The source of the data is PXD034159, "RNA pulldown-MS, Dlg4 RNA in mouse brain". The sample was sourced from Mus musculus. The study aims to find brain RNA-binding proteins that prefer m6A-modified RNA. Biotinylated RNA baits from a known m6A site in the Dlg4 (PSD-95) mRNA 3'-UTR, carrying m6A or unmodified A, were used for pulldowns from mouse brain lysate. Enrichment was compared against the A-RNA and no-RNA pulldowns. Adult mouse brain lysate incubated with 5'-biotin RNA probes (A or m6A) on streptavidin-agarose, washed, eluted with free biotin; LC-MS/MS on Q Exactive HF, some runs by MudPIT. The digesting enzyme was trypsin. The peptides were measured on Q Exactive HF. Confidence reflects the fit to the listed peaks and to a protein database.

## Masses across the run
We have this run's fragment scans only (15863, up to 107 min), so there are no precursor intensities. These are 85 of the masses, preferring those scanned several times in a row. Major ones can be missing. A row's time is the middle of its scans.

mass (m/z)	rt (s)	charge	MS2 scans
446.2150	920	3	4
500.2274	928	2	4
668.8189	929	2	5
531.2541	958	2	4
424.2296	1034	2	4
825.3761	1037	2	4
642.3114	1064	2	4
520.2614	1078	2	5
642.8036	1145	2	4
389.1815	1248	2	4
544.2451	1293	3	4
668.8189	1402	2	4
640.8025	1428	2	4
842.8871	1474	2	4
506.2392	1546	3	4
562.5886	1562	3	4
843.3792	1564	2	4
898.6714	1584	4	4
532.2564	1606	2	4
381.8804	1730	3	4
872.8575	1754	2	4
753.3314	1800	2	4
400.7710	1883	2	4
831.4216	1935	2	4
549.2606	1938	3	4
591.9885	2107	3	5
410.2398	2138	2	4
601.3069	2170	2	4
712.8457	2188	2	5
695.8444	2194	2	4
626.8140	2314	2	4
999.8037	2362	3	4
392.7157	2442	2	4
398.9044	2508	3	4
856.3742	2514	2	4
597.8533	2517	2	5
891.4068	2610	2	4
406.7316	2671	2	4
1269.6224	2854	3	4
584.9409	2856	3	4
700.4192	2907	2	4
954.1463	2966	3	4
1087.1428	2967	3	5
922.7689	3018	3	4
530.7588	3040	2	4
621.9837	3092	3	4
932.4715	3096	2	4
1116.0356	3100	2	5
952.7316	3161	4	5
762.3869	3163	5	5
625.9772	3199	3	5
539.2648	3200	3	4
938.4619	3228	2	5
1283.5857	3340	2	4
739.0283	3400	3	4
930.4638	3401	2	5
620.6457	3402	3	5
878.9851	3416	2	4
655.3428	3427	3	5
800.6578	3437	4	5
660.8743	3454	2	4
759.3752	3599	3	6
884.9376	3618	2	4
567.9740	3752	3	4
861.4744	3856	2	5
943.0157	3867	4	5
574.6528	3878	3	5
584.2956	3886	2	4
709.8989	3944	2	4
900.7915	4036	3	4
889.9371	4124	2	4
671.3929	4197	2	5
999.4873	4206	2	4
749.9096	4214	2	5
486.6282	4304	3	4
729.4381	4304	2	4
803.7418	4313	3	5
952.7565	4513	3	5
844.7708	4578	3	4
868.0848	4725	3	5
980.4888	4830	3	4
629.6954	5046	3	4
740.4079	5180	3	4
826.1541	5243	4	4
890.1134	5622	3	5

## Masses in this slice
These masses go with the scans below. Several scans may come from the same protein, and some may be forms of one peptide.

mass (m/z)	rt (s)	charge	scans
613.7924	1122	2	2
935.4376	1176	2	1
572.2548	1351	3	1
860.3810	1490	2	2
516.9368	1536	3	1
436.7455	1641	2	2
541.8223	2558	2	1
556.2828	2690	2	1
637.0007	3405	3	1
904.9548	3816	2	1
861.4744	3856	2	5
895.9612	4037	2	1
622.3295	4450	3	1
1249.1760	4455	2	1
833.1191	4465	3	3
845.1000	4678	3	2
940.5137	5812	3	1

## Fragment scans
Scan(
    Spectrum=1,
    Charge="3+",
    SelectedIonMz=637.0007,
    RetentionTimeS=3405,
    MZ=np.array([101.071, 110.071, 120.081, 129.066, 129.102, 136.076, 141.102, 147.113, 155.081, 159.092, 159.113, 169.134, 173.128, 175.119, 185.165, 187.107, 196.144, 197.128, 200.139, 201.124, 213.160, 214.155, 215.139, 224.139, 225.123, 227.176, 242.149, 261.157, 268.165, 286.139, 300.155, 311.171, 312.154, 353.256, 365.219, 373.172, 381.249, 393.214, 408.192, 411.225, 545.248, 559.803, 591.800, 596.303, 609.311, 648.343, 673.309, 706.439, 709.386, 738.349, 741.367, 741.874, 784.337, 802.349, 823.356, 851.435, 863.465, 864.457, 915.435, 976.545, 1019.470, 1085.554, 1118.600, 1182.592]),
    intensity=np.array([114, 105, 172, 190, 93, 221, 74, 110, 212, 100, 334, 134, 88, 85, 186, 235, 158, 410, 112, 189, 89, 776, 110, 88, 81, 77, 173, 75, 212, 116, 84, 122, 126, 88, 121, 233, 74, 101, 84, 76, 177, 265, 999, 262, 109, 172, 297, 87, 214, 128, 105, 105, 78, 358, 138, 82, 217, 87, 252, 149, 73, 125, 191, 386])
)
Proposed peptides:
  QISVADLPGLIEGAHM(+15.99)NK, probability 99%
Annotated peaks:
a1 101.071
Imm-H 110.071
internal GA 129.066
y1-18 129.102
y1 147.113
internal PG 155.081
internal SV-28 159.113
internal IS-28 173.128
internal SV 187.107
internal IS 201.124
a2 214.155
b2-18 224.139
b2-17 225.123
internal LI 227.176
b2 242.149
y2 261.157
internal LPG 268.165
internal VAD 286.139
internal ADL 300.155
b3-18 311.171
b3-17 312.154
internal SVAD 373.172
internal LPGL 381.249
y3 408.192
b4-17 411.225
y4 545.248
y11-64^2 559.803
y11^2 591.800
b6-18 596.303
y6-64 609.311
y12^2 648.343
y6 673.309
b7-18 709.386
y7-64 738.349
y14^2 741.367
y14^2 13C 741.874
y7-18 784.337
y7 802.349
y8-64 851.435
b9-18 863.465
y8 915.435
b10-18 976.545
y11-64 1118.600
y11 1182.592

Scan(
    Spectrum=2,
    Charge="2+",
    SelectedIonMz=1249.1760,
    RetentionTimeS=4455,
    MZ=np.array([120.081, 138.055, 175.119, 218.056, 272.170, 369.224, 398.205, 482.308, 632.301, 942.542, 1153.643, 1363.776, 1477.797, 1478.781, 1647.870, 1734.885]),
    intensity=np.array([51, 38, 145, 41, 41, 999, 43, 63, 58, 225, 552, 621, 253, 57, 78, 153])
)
Proposed peptides:
  FSTGGLSISGLNPLPNPSYLLPPR, probability 90%
Annotated peaks:
Imm-F 120.081
y1 175.119
y2 272.170
y3 369.224
y4 482.308
b7-18 632.301
y8 942.542
y10 1153.643
y12 1363.776

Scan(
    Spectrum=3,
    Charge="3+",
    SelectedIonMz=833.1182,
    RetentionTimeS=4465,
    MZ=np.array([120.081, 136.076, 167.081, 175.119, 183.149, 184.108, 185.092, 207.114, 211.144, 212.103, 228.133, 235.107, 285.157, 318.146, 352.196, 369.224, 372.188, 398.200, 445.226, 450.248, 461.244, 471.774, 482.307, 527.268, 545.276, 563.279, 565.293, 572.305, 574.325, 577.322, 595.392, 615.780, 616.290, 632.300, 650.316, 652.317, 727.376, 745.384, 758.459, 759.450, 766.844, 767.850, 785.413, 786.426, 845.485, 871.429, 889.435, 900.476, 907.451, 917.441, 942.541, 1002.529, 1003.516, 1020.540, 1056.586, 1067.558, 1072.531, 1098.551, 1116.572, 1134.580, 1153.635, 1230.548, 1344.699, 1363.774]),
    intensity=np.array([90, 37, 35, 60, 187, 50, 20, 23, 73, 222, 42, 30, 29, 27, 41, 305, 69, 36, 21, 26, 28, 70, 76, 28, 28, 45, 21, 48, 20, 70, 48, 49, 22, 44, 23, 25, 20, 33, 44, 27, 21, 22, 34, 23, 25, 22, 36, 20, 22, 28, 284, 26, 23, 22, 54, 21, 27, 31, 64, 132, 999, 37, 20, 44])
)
Same neutral mass as scan 2, at another charge and at about the same time. Shared peaks include that scan's y1, y3, y4, y8, y10 and y12.
Proposed peptides:
  FSTGGLSISGLNPLPNPSYLLPPR, probability 99%
Annotated peaks:
Imm-F 120.081
Imm-Y 136.076
internal PS-18 167.081
y1 175.119
internal PL-28 183.149
internal NP-28 184.108
internal PS 185.092
a2 207.114
internal PL 211.144
internal NP 212.103
internal LN 228.133
b2 235.107
internal GLN 285.157
b3-18 318.146
y3-17 352.196
y3 369.224
internal SGLN 372.188
y8^2 471.774
y4 482.307
b6-18 545.276
b6 563.279
internal PSYLL 574.325
y10^2 577.322
y5 595.392
b7-18 632.300
b7 650.316
b8-18 745.384
y6 758.459
y7 845.485
b10-18 889.435
b10 907.451
y8 942.541
b11-18 1002.529
b11 1020.540
y9 1056.586
b12-18 1116.572
b12 1134.580
y10 1153.635
y12 1363.774

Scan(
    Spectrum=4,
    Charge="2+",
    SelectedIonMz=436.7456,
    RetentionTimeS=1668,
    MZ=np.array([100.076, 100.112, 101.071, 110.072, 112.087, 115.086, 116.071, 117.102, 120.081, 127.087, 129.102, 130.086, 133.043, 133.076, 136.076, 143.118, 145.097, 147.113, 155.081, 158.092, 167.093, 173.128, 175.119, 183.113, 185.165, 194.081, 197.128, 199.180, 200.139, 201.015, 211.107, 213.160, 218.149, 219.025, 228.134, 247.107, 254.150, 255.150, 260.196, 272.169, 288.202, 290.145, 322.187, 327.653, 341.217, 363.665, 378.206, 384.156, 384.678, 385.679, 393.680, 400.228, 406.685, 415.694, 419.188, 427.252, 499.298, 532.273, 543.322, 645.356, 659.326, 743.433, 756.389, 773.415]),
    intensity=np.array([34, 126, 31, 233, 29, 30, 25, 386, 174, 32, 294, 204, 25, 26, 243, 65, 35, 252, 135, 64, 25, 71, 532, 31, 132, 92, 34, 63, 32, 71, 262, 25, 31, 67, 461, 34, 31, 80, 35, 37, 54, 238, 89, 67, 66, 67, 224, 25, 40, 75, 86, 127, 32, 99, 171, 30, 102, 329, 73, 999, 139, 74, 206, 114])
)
Proposed peptides:
  VQLIEDR, probability 99%
Annotated peaks:
Imm-Q 101.071
Imm-R-17 112.087
y1-17 158.092
y1 175.119
a2 200.139
b2-17 211.107
b2 228.134
y2 290.145
b3 341.217
y6-18^2 378.206
y3 419.188
y4 532.273
y5 645.356
y6-17 756.389
y6 773.415

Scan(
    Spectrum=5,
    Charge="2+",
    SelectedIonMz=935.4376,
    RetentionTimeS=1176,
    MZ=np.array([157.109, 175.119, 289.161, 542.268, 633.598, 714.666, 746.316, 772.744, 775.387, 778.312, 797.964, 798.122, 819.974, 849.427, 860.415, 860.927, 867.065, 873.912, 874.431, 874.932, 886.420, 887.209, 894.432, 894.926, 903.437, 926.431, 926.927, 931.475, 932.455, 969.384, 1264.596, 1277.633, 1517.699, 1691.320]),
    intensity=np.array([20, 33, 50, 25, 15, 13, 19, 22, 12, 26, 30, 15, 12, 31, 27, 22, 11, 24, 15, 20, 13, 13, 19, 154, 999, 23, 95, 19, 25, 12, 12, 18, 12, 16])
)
Proposed peptides:
  RQQEGGFKPNYM(+15.99)ENR, probability 90%
Annotated peaks:
y1-18 157.109
y1 175.119
y2 289.161
b4 542.268
precursor-64^2 903.437
precursor-18^2 926.431
precursor-17^2 926.927
b8 931.475

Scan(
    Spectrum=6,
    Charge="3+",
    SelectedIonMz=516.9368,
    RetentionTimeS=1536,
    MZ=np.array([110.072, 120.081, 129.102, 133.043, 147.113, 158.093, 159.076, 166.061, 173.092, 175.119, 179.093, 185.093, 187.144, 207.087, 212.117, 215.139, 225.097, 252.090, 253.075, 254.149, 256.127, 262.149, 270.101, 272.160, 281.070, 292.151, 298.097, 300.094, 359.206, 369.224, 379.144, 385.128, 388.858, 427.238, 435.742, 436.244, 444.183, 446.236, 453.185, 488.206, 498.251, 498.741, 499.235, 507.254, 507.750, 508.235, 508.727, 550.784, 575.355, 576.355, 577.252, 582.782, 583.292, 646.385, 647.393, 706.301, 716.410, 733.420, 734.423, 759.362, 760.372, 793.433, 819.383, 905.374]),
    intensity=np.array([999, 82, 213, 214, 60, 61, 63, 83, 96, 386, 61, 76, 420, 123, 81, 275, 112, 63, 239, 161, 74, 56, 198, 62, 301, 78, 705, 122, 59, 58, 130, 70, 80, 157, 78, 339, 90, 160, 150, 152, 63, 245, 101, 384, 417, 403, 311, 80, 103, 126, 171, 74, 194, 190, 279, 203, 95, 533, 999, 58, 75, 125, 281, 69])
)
Proposed peptides:
  ASLLHSM(+15.99)PLHSSPR, probability 99%
Annotated peaks:
Imm-H 110.072
y1-17 158.093
b2 159.076
y1 175.119
b3-18 254.149
b3 272.160
y5^2 292.151
y3 359.206
y4 446.236
y10-64^2 550.784
y10^2 582.782
y5 583.292
y7 793.433

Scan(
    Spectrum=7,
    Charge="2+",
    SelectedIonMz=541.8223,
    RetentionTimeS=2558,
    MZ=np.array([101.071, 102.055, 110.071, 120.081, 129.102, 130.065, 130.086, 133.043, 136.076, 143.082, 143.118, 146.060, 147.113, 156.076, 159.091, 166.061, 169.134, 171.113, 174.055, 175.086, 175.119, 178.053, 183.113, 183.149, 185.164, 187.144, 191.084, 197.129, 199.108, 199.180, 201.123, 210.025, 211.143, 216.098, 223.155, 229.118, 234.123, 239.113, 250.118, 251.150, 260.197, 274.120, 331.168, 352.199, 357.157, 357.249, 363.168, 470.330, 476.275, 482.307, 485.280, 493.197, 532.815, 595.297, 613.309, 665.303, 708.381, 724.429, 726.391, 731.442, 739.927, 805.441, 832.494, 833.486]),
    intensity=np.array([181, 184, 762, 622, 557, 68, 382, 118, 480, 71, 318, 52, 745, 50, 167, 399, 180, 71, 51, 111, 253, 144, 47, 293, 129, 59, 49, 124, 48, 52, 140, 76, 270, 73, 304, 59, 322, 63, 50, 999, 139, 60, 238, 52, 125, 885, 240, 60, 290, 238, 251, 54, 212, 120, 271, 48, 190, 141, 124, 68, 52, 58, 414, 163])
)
Proposed peptides:
  LHTNFLPLK, probability 99%
Annotated peaks:
Imm-H 110.071
Imm-F 120.081
y1-18 129.102
y1-17 130.086
y1 147.113
internal LP-28 183.149
internal LP 211.143
internal TN 216.098
a2 223.155
internal HT 239.113
b2 251.150
y2 260.197
b3 352.199
y3 357.249
internal TNF 363.168
y4 470.330
y8-18^2 476.275
y8^2 485.280
precursor-18^2 532.815
b5-18 595.297
b5 613.309
b6-18 708.381
b6 726.391
y6 731.442
b7-18 805.441
y7 832.494

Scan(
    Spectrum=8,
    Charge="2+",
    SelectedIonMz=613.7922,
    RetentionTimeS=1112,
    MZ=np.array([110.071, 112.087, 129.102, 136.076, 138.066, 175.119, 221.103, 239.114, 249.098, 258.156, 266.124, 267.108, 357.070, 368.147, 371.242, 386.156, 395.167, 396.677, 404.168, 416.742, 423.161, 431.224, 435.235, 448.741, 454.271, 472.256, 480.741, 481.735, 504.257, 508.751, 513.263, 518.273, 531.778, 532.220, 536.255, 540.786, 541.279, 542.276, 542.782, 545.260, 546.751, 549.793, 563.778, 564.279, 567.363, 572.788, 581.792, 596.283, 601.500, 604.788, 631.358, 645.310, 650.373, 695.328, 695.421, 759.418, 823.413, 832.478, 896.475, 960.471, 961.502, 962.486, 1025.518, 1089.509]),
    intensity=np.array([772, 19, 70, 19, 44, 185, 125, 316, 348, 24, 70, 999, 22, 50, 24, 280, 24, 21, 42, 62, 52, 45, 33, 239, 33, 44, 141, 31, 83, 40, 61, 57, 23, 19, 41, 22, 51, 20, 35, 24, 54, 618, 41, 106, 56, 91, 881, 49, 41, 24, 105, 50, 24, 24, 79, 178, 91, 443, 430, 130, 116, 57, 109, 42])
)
Proposed peptides:
  HEHQLM(+15.99)LM(+15.99)R, probability 99%
Annotated peaks:
Imm-H 110.071
Imm-R-17 112.087
y1 175.119
a2 239.114
b2-18 249.098
y2-64 258.156
internal HQ 266.124
b2 267.108
y3-64 371.242
b3-18 386.156
internal EHQ 395.167
b6^2 396.677
b3 404.168
y3 435.235
y7-64^2 448.741
y7^2 480.741
y8-64^2 513.263
y4-64 518.273
b4 532.220
y8-18^2 536.255
y8^2 545.260
precursor-64^2 581.792
precursor-18^2 604.788
y5-64 631.358
b5 645.310
y6-64 759.418
y6 823.413
y7-64 896.475
y7 960.471
y8-64 1025.518
y8 1089.509

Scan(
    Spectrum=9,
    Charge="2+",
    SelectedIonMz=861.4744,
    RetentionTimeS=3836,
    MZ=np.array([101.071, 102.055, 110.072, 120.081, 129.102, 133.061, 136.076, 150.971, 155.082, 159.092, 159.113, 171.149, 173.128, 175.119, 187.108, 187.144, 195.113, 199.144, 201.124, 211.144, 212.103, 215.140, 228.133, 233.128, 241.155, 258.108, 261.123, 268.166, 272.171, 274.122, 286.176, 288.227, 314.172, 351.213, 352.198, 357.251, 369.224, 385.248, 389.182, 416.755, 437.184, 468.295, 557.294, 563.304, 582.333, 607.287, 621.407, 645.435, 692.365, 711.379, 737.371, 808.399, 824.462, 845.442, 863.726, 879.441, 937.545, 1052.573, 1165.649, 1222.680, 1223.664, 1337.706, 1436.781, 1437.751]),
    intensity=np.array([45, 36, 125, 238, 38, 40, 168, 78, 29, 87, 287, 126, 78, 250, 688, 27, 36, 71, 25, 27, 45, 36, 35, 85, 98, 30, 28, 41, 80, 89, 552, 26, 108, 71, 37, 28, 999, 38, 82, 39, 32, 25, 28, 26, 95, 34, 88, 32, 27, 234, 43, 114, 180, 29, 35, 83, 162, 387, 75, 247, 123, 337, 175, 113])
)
Proposed peptides: no confident match

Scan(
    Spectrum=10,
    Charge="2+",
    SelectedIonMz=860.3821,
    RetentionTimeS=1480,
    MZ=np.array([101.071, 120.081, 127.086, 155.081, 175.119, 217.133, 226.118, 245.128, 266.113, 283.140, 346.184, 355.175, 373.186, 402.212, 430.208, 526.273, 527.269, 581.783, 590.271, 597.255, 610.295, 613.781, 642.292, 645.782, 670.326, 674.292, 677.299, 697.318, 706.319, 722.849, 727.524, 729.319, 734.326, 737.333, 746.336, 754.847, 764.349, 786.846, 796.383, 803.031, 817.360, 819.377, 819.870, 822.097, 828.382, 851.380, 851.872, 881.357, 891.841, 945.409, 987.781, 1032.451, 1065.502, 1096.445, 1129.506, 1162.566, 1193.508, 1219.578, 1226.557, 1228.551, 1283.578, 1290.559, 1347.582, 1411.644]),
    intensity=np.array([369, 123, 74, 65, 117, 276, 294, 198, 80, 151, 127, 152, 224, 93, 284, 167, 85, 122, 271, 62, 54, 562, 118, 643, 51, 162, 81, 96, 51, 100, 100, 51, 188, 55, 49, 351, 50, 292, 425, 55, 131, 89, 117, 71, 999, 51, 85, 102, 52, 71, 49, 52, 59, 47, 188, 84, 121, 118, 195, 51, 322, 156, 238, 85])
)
Proposed peptides:
  FPQGPPSQM(+15.99)GSPM(+15.99)GNR, probability 99%
Annotated peaks:
Imm-Q 101.071
Imm-F 120.081
y1 175.119
a2 217.133
b2 245.128
internal PQG 283.140
y3 346.184
b3-18 355.175
b3 373.186
a4 402.212
b4 430.208
y5-64 526.273
b5 527.269
y5 590.271
y11^2 597.255
y12-64^2 613.781
y13-64^2 642.292
y12^2 645.782
y7-64 670.326
y13^2 674.292
y6 677.299
y14-18^2 729.319
y7 734.326
y15-64^2 754.847
y15^2 786.846
y8-64 817.360
precursor-64^2 828.382
precursor-18^2 851.380
precursor-17^2 851.872
y8 881.357
y10-64 1032.451
y10 1096.445
y11-64 1129.506
y11 1193.508
y12-64 1226.557
y13-64 1283.578
y12 1290.559
y13 1347.582
y14-64 1411.644

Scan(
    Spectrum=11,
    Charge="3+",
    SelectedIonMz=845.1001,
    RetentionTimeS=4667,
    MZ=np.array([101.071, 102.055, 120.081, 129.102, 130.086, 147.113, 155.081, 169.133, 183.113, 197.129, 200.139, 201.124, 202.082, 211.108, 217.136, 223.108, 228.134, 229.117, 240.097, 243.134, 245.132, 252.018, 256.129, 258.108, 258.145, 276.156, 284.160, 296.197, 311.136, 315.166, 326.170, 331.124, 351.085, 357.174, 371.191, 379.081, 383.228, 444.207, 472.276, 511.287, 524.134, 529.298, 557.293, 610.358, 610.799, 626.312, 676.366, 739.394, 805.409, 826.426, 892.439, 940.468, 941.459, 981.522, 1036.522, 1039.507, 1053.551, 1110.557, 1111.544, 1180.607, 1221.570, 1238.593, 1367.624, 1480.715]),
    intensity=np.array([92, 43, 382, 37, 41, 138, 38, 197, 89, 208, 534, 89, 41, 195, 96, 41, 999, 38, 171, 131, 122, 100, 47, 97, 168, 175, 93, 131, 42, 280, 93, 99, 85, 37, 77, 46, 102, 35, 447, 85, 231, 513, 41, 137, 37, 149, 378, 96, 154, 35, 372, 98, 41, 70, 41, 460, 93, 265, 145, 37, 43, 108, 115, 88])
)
Proposed peptides:
  NLSPVVSNELLEQAFSQ(+0.98)FGPVEK, probability 99%
Annotated peaks:
Imm-Q 101.071
Imm-E 102.055
Imm-F 120.081
y1-18 129.102
y1-17 130.086
y1 147.113
internal GP 155.081
internal PV-28 169.133
internal LS-18 183.113
internal PV 197.129
a2 200.139
internal LS 201.124
internal SN 202.082
b2-17 211.108
b2 228.134
internal VE 229.117
internal EQ-18 240.097
internal EL 243.134
internal EQ 258.108
y2-18 258.145
y2 276.156
internal SPV 284.160
internal PVV 296.197
b3 315.166
internal PVE 326.170
internal SNE 331.124
internal NEL 357.174
internal LEQ 371.191
internal SPVV 383.228
internal SNEL 444.207
y4 472.276
b5 511.287
y5 529.298
b6 610.358
y11-18^2 610.799
internal PVVSNE 626.312
y6 676.366
y7 805.409
y8 892.439
b9 940.468
b10-17 1036.522
y9 1039.507
b10 1053.551
y10 1110.557
y11-17 1221.570
y11 1238.593
y13 1480.715

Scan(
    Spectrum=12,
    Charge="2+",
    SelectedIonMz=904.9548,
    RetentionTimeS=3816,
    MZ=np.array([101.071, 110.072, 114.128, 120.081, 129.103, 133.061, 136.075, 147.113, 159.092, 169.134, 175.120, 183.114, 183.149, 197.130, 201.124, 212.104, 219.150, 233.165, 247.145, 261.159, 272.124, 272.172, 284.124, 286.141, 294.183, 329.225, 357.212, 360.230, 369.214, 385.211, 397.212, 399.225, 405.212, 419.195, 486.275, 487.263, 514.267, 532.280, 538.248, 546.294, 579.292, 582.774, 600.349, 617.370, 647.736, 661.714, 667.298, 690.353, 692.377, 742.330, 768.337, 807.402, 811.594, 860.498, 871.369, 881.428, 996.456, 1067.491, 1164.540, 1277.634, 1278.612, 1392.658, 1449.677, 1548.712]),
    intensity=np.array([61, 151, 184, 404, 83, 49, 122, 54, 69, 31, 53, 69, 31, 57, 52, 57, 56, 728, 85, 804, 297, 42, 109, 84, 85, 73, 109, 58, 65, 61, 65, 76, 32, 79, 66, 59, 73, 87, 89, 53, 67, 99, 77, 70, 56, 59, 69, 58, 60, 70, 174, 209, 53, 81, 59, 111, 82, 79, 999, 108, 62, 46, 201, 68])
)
Proposed peptides:
  LFVGNLPADITEDEFK isolated at M+1, probability 90%
Annotated peaks:
Imm-F 120.081
y1-18 129.103
y1 147.113
internal FV-28 219.150
a2 233.165
internal FV 247.145
b2 261.159
internal PAD 284.124
y2 294.183
b3 360.230
internal LPAD 397.212
y3-18 405.212
b5-17 514.267
y4 538.248
y10^2 582.774
y5 667.298
y6 768.337
y7 881.428
y8 996.456
y9 1067.491
y10 1164.540
y11 1277.634

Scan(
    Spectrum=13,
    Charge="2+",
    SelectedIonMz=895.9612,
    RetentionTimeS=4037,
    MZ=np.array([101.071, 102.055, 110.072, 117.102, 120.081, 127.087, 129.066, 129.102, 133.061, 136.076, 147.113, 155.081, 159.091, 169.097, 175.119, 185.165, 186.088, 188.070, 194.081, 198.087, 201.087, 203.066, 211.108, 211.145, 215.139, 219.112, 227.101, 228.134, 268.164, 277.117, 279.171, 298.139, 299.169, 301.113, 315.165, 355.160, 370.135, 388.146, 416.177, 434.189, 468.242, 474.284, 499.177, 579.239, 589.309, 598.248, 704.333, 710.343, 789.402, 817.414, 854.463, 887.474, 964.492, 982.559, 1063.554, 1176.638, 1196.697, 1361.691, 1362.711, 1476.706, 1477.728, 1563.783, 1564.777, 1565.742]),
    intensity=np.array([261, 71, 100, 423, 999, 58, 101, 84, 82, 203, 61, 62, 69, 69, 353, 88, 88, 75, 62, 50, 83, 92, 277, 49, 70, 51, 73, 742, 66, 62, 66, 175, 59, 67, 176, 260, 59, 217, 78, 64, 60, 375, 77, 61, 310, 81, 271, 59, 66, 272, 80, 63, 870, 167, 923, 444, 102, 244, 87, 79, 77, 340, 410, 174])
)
Proposed peptides:
  VQSDGQIVFIDDWIR, probability 99%
Annotated peaks:
Imm-Q 101.071
Imm-F 120.081
Imm-W 159.091
y1 175.119
internal GQ 186.088
internal SD 203.066
b2-17 211.108
b2 228.134
b3-17 298.139
internal GQI 299.169
internal DGQ 301.113
b3 315.165
internal QSDG 388.146
y3 474.284
y4 589.309
b6-17 598.248
y5 704.333
b7-18 710.343
y6 817.414
y7 964.492
y8 1063.554
y9 1176.638
y13 1563.783
y13 13C 1564.777

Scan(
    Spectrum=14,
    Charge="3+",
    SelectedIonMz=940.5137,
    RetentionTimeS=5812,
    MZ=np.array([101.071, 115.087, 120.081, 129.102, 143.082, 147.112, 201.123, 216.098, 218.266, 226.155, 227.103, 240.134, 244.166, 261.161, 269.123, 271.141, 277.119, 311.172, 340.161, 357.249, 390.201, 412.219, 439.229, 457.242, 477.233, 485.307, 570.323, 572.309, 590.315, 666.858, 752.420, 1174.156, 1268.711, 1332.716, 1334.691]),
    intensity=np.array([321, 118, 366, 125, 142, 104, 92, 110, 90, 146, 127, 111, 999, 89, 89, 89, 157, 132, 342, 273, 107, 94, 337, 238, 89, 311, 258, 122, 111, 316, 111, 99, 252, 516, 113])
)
Proposed peptides:
  AAQSVLISLFELNTPEFTM(+15.99)LLGALPK, probability 90%
Annotated peaks:
Imm-Q 101.071
a2 115.087
Imm-F 120.081
y1-18 129.102
b2 143.082
y1 147.112
internal IS 201.123
internal QS 216.098
y2-18 226.155
internal PE 227.103
y2 244.166
internal LF 261.161
b3 271.141
internal FE 277.119
b4-18 340.161
y3 357.249
internal LFE 390.201
b5-18 439.229
b5 457.242
internal SLFE 477.233
y5 485.307
b6 570.323
y12^2 666.858
y12 1332.716

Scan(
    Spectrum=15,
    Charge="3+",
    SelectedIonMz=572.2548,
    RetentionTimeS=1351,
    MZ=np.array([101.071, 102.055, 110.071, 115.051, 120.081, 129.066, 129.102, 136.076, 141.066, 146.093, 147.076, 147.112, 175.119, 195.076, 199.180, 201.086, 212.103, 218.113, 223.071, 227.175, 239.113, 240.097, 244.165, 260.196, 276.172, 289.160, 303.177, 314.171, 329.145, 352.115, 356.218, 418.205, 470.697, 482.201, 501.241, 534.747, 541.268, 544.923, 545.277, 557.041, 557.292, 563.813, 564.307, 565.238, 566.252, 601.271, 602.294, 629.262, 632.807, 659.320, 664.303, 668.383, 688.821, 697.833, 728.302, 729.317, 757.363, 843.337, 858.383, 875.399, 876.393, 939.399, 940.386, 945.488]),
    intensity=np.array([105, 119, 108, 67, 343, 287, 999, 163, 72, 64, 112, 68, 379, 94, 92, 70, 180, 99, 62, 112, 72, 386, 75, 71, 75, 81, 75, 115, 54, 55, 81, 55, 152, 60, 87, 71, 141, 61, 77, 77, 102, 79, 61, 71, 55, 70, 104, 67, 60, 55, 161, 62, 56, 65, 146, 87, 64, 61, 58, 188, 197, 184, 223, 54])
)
Proposed peptides:
  QQEGGFKPN(+0.98)YM(+15.99)ENR, probability 99%
Annotated peaks:
a1 101.071
Imm-E 102.055
Imm-F 120.081
Imm-Y 136.076
y1 175.119
b2-18 239.113
b2-17 240.097
y2 289.160
y3 418.205
y7^2 470.697
b5-18 482.201
y4-64 501.241
y8^2 534.747
y4 565.238
precursor-18^3 566.252
b6-18 629.262
y5-64 664.303
y5 728.302
b7-18 757.363
y6 843.337
y7 940.386

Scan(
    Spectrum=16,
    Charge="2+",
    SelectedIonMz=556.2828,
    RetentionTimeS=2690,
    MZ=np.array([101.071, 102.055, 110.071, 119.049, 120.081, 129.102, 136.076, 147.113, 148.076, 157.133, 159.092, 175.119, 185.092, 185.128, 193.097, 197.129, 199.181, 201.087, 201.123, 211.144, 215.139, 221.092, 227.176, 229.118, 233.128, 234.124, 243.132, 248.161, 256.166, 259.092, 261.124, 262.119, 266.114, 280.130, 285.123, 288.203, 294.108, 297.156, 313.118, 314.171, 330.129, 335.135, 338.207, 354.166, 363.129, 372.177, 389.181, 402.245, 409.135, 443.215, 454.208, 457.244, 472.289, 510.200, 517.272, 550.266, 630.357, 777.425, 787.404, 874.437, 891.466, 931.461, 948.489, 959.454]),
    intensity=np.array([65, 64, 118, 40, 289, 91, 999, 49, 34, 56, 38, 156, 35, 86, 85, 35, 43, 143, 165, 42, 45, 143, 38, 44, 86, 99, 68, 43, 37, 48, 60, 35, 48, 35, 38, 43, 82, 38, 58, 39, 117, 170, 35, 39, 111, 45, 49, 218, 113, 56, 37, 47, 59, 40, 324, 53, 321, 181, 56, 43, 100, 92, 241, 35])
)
Proposed peptides:
  YGNFIDNLR, probability 99%
Annotated peaks:
Imm-F 120.081
Imm-Y 136.076
y1 175.119
a2 193.097
internal ID-28 201.123
b2 221.092
internal ID 229.118
internal NF-28 234.124
internal NF 262.119
y2 288.203
b3 335.135
y3 402.245
y4 517.272
y5 630.357
y6 777.425
y7-17 874.437
y7 891.466
y8-17 931.461
y8 948.489

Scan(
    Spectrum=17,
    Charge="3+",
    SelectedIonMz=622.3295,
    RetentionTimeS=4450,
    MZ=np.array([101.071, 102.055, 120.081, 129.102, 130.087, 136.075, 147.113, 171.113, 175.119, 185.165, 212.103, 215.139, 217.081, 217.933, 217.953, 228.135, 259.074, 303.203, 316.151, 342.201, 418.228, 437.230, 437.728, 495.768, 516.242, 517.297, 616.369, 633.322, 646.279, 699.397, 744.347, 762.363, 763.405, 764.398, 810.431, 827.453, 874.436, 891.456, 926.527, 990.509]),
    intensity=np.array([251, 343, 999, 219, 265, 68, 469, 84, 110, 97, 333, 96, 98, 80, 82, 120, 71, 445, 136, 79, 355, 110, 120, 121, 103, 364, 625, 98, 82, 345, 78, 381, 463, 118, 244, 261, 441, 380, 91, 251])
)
Proposed peptides:
  LGFSEVELVQM(+15.99)VVDGVK, probability 99%
Annotated peaks:
Imm-Q 101.071
Imm-E 102.055
Imm-F 120.081
y1-18 129.102
y1-17 130.087
y1 147.113
b2 171.113
internal SE 217.081
internal VQ 228.135
y3 303.203
internal SEV 316.151
internal VEL 342.201
y4 418.228
y8-18^2 437.230
y8-17^2 437.728
y9^2 495.768
b5-18 516.242
y5 517.297
y6 616.369
b6 633.322
b7-18 744.347
b7 762.363
y7 763.405
y8-17 874.436
y8 891.456
y9-64 926.527

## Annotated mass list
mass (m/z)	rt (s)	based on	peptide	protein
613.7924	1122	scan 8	HEHQLM(+15.99)LM(+15.99)R	Pspc1
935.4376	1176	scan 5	RQQEGGFKPNYM(+15.99)ENR	Pspc1
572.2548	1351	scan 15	QQEGGFKPN(+0.98)YM(+15.99)ENR	Pspc1
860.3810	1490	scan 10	FPQGPPSQM(+15.99)GSPM(+15.99)GNR	Pspc1
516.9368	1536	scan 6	ASLLHSM(+15.99)PLHSSPR	Clasp2
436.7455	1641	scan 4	VQLIEDR	Sptb (or a close relative)
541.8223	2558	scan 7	LHTNFLPLK	Gtpbp10
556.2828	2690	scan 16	YGNFIDNLR	Gtpbp10
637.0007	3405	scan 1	QISVADLPGLIEGAHM(+15.99)NK	Gtpbp10
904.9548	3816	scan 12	LFVGNLPADITEDEFK isolated at M+1	Sfpq
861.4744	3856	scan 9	unassigned	-
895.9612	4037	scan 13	VQSDGQIVFIDDWIR	Dhx9
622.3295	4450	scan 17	LGFSEVELVQM(+15.99)VVDGVK	Ckb
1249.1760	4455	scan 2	FSTGGLSISGLNPLPNPSYLLPPR	Ina
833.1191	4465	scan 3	FSTGGLSISGLNPLPNPSYLLPPR	Ina
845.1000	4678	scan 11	NLSPVVSNELLEQAFSQ(+0.98)FGPVEK	Pspc1
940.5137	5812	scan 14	AAQSVLISLFELNTPEFTM(+15.99)LLGALPK	Clasp2

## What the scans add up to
- Scans 1, 7 and 16: 3 peptides of GTP-binding protein 10 (Gtpbp10, Q8K013). These scans cover residues 12-20, 127-135 and 197-214 of its 366 residues.
- Scans 5, 8, 10, 11 and 15: 5 peptides of Paraspeckle component 1 (Pspc1, Q8R326). These scans cover residues 161-183, 312-320, 373-387 and 467-482 of its 523 residues.
- Scans 6 and 14: 2 peptides of CLIP-associating protein 2 (Clasp2, Q8BRT1). These scans cover residues 832-857 and 994-1007 of its 1286 residues.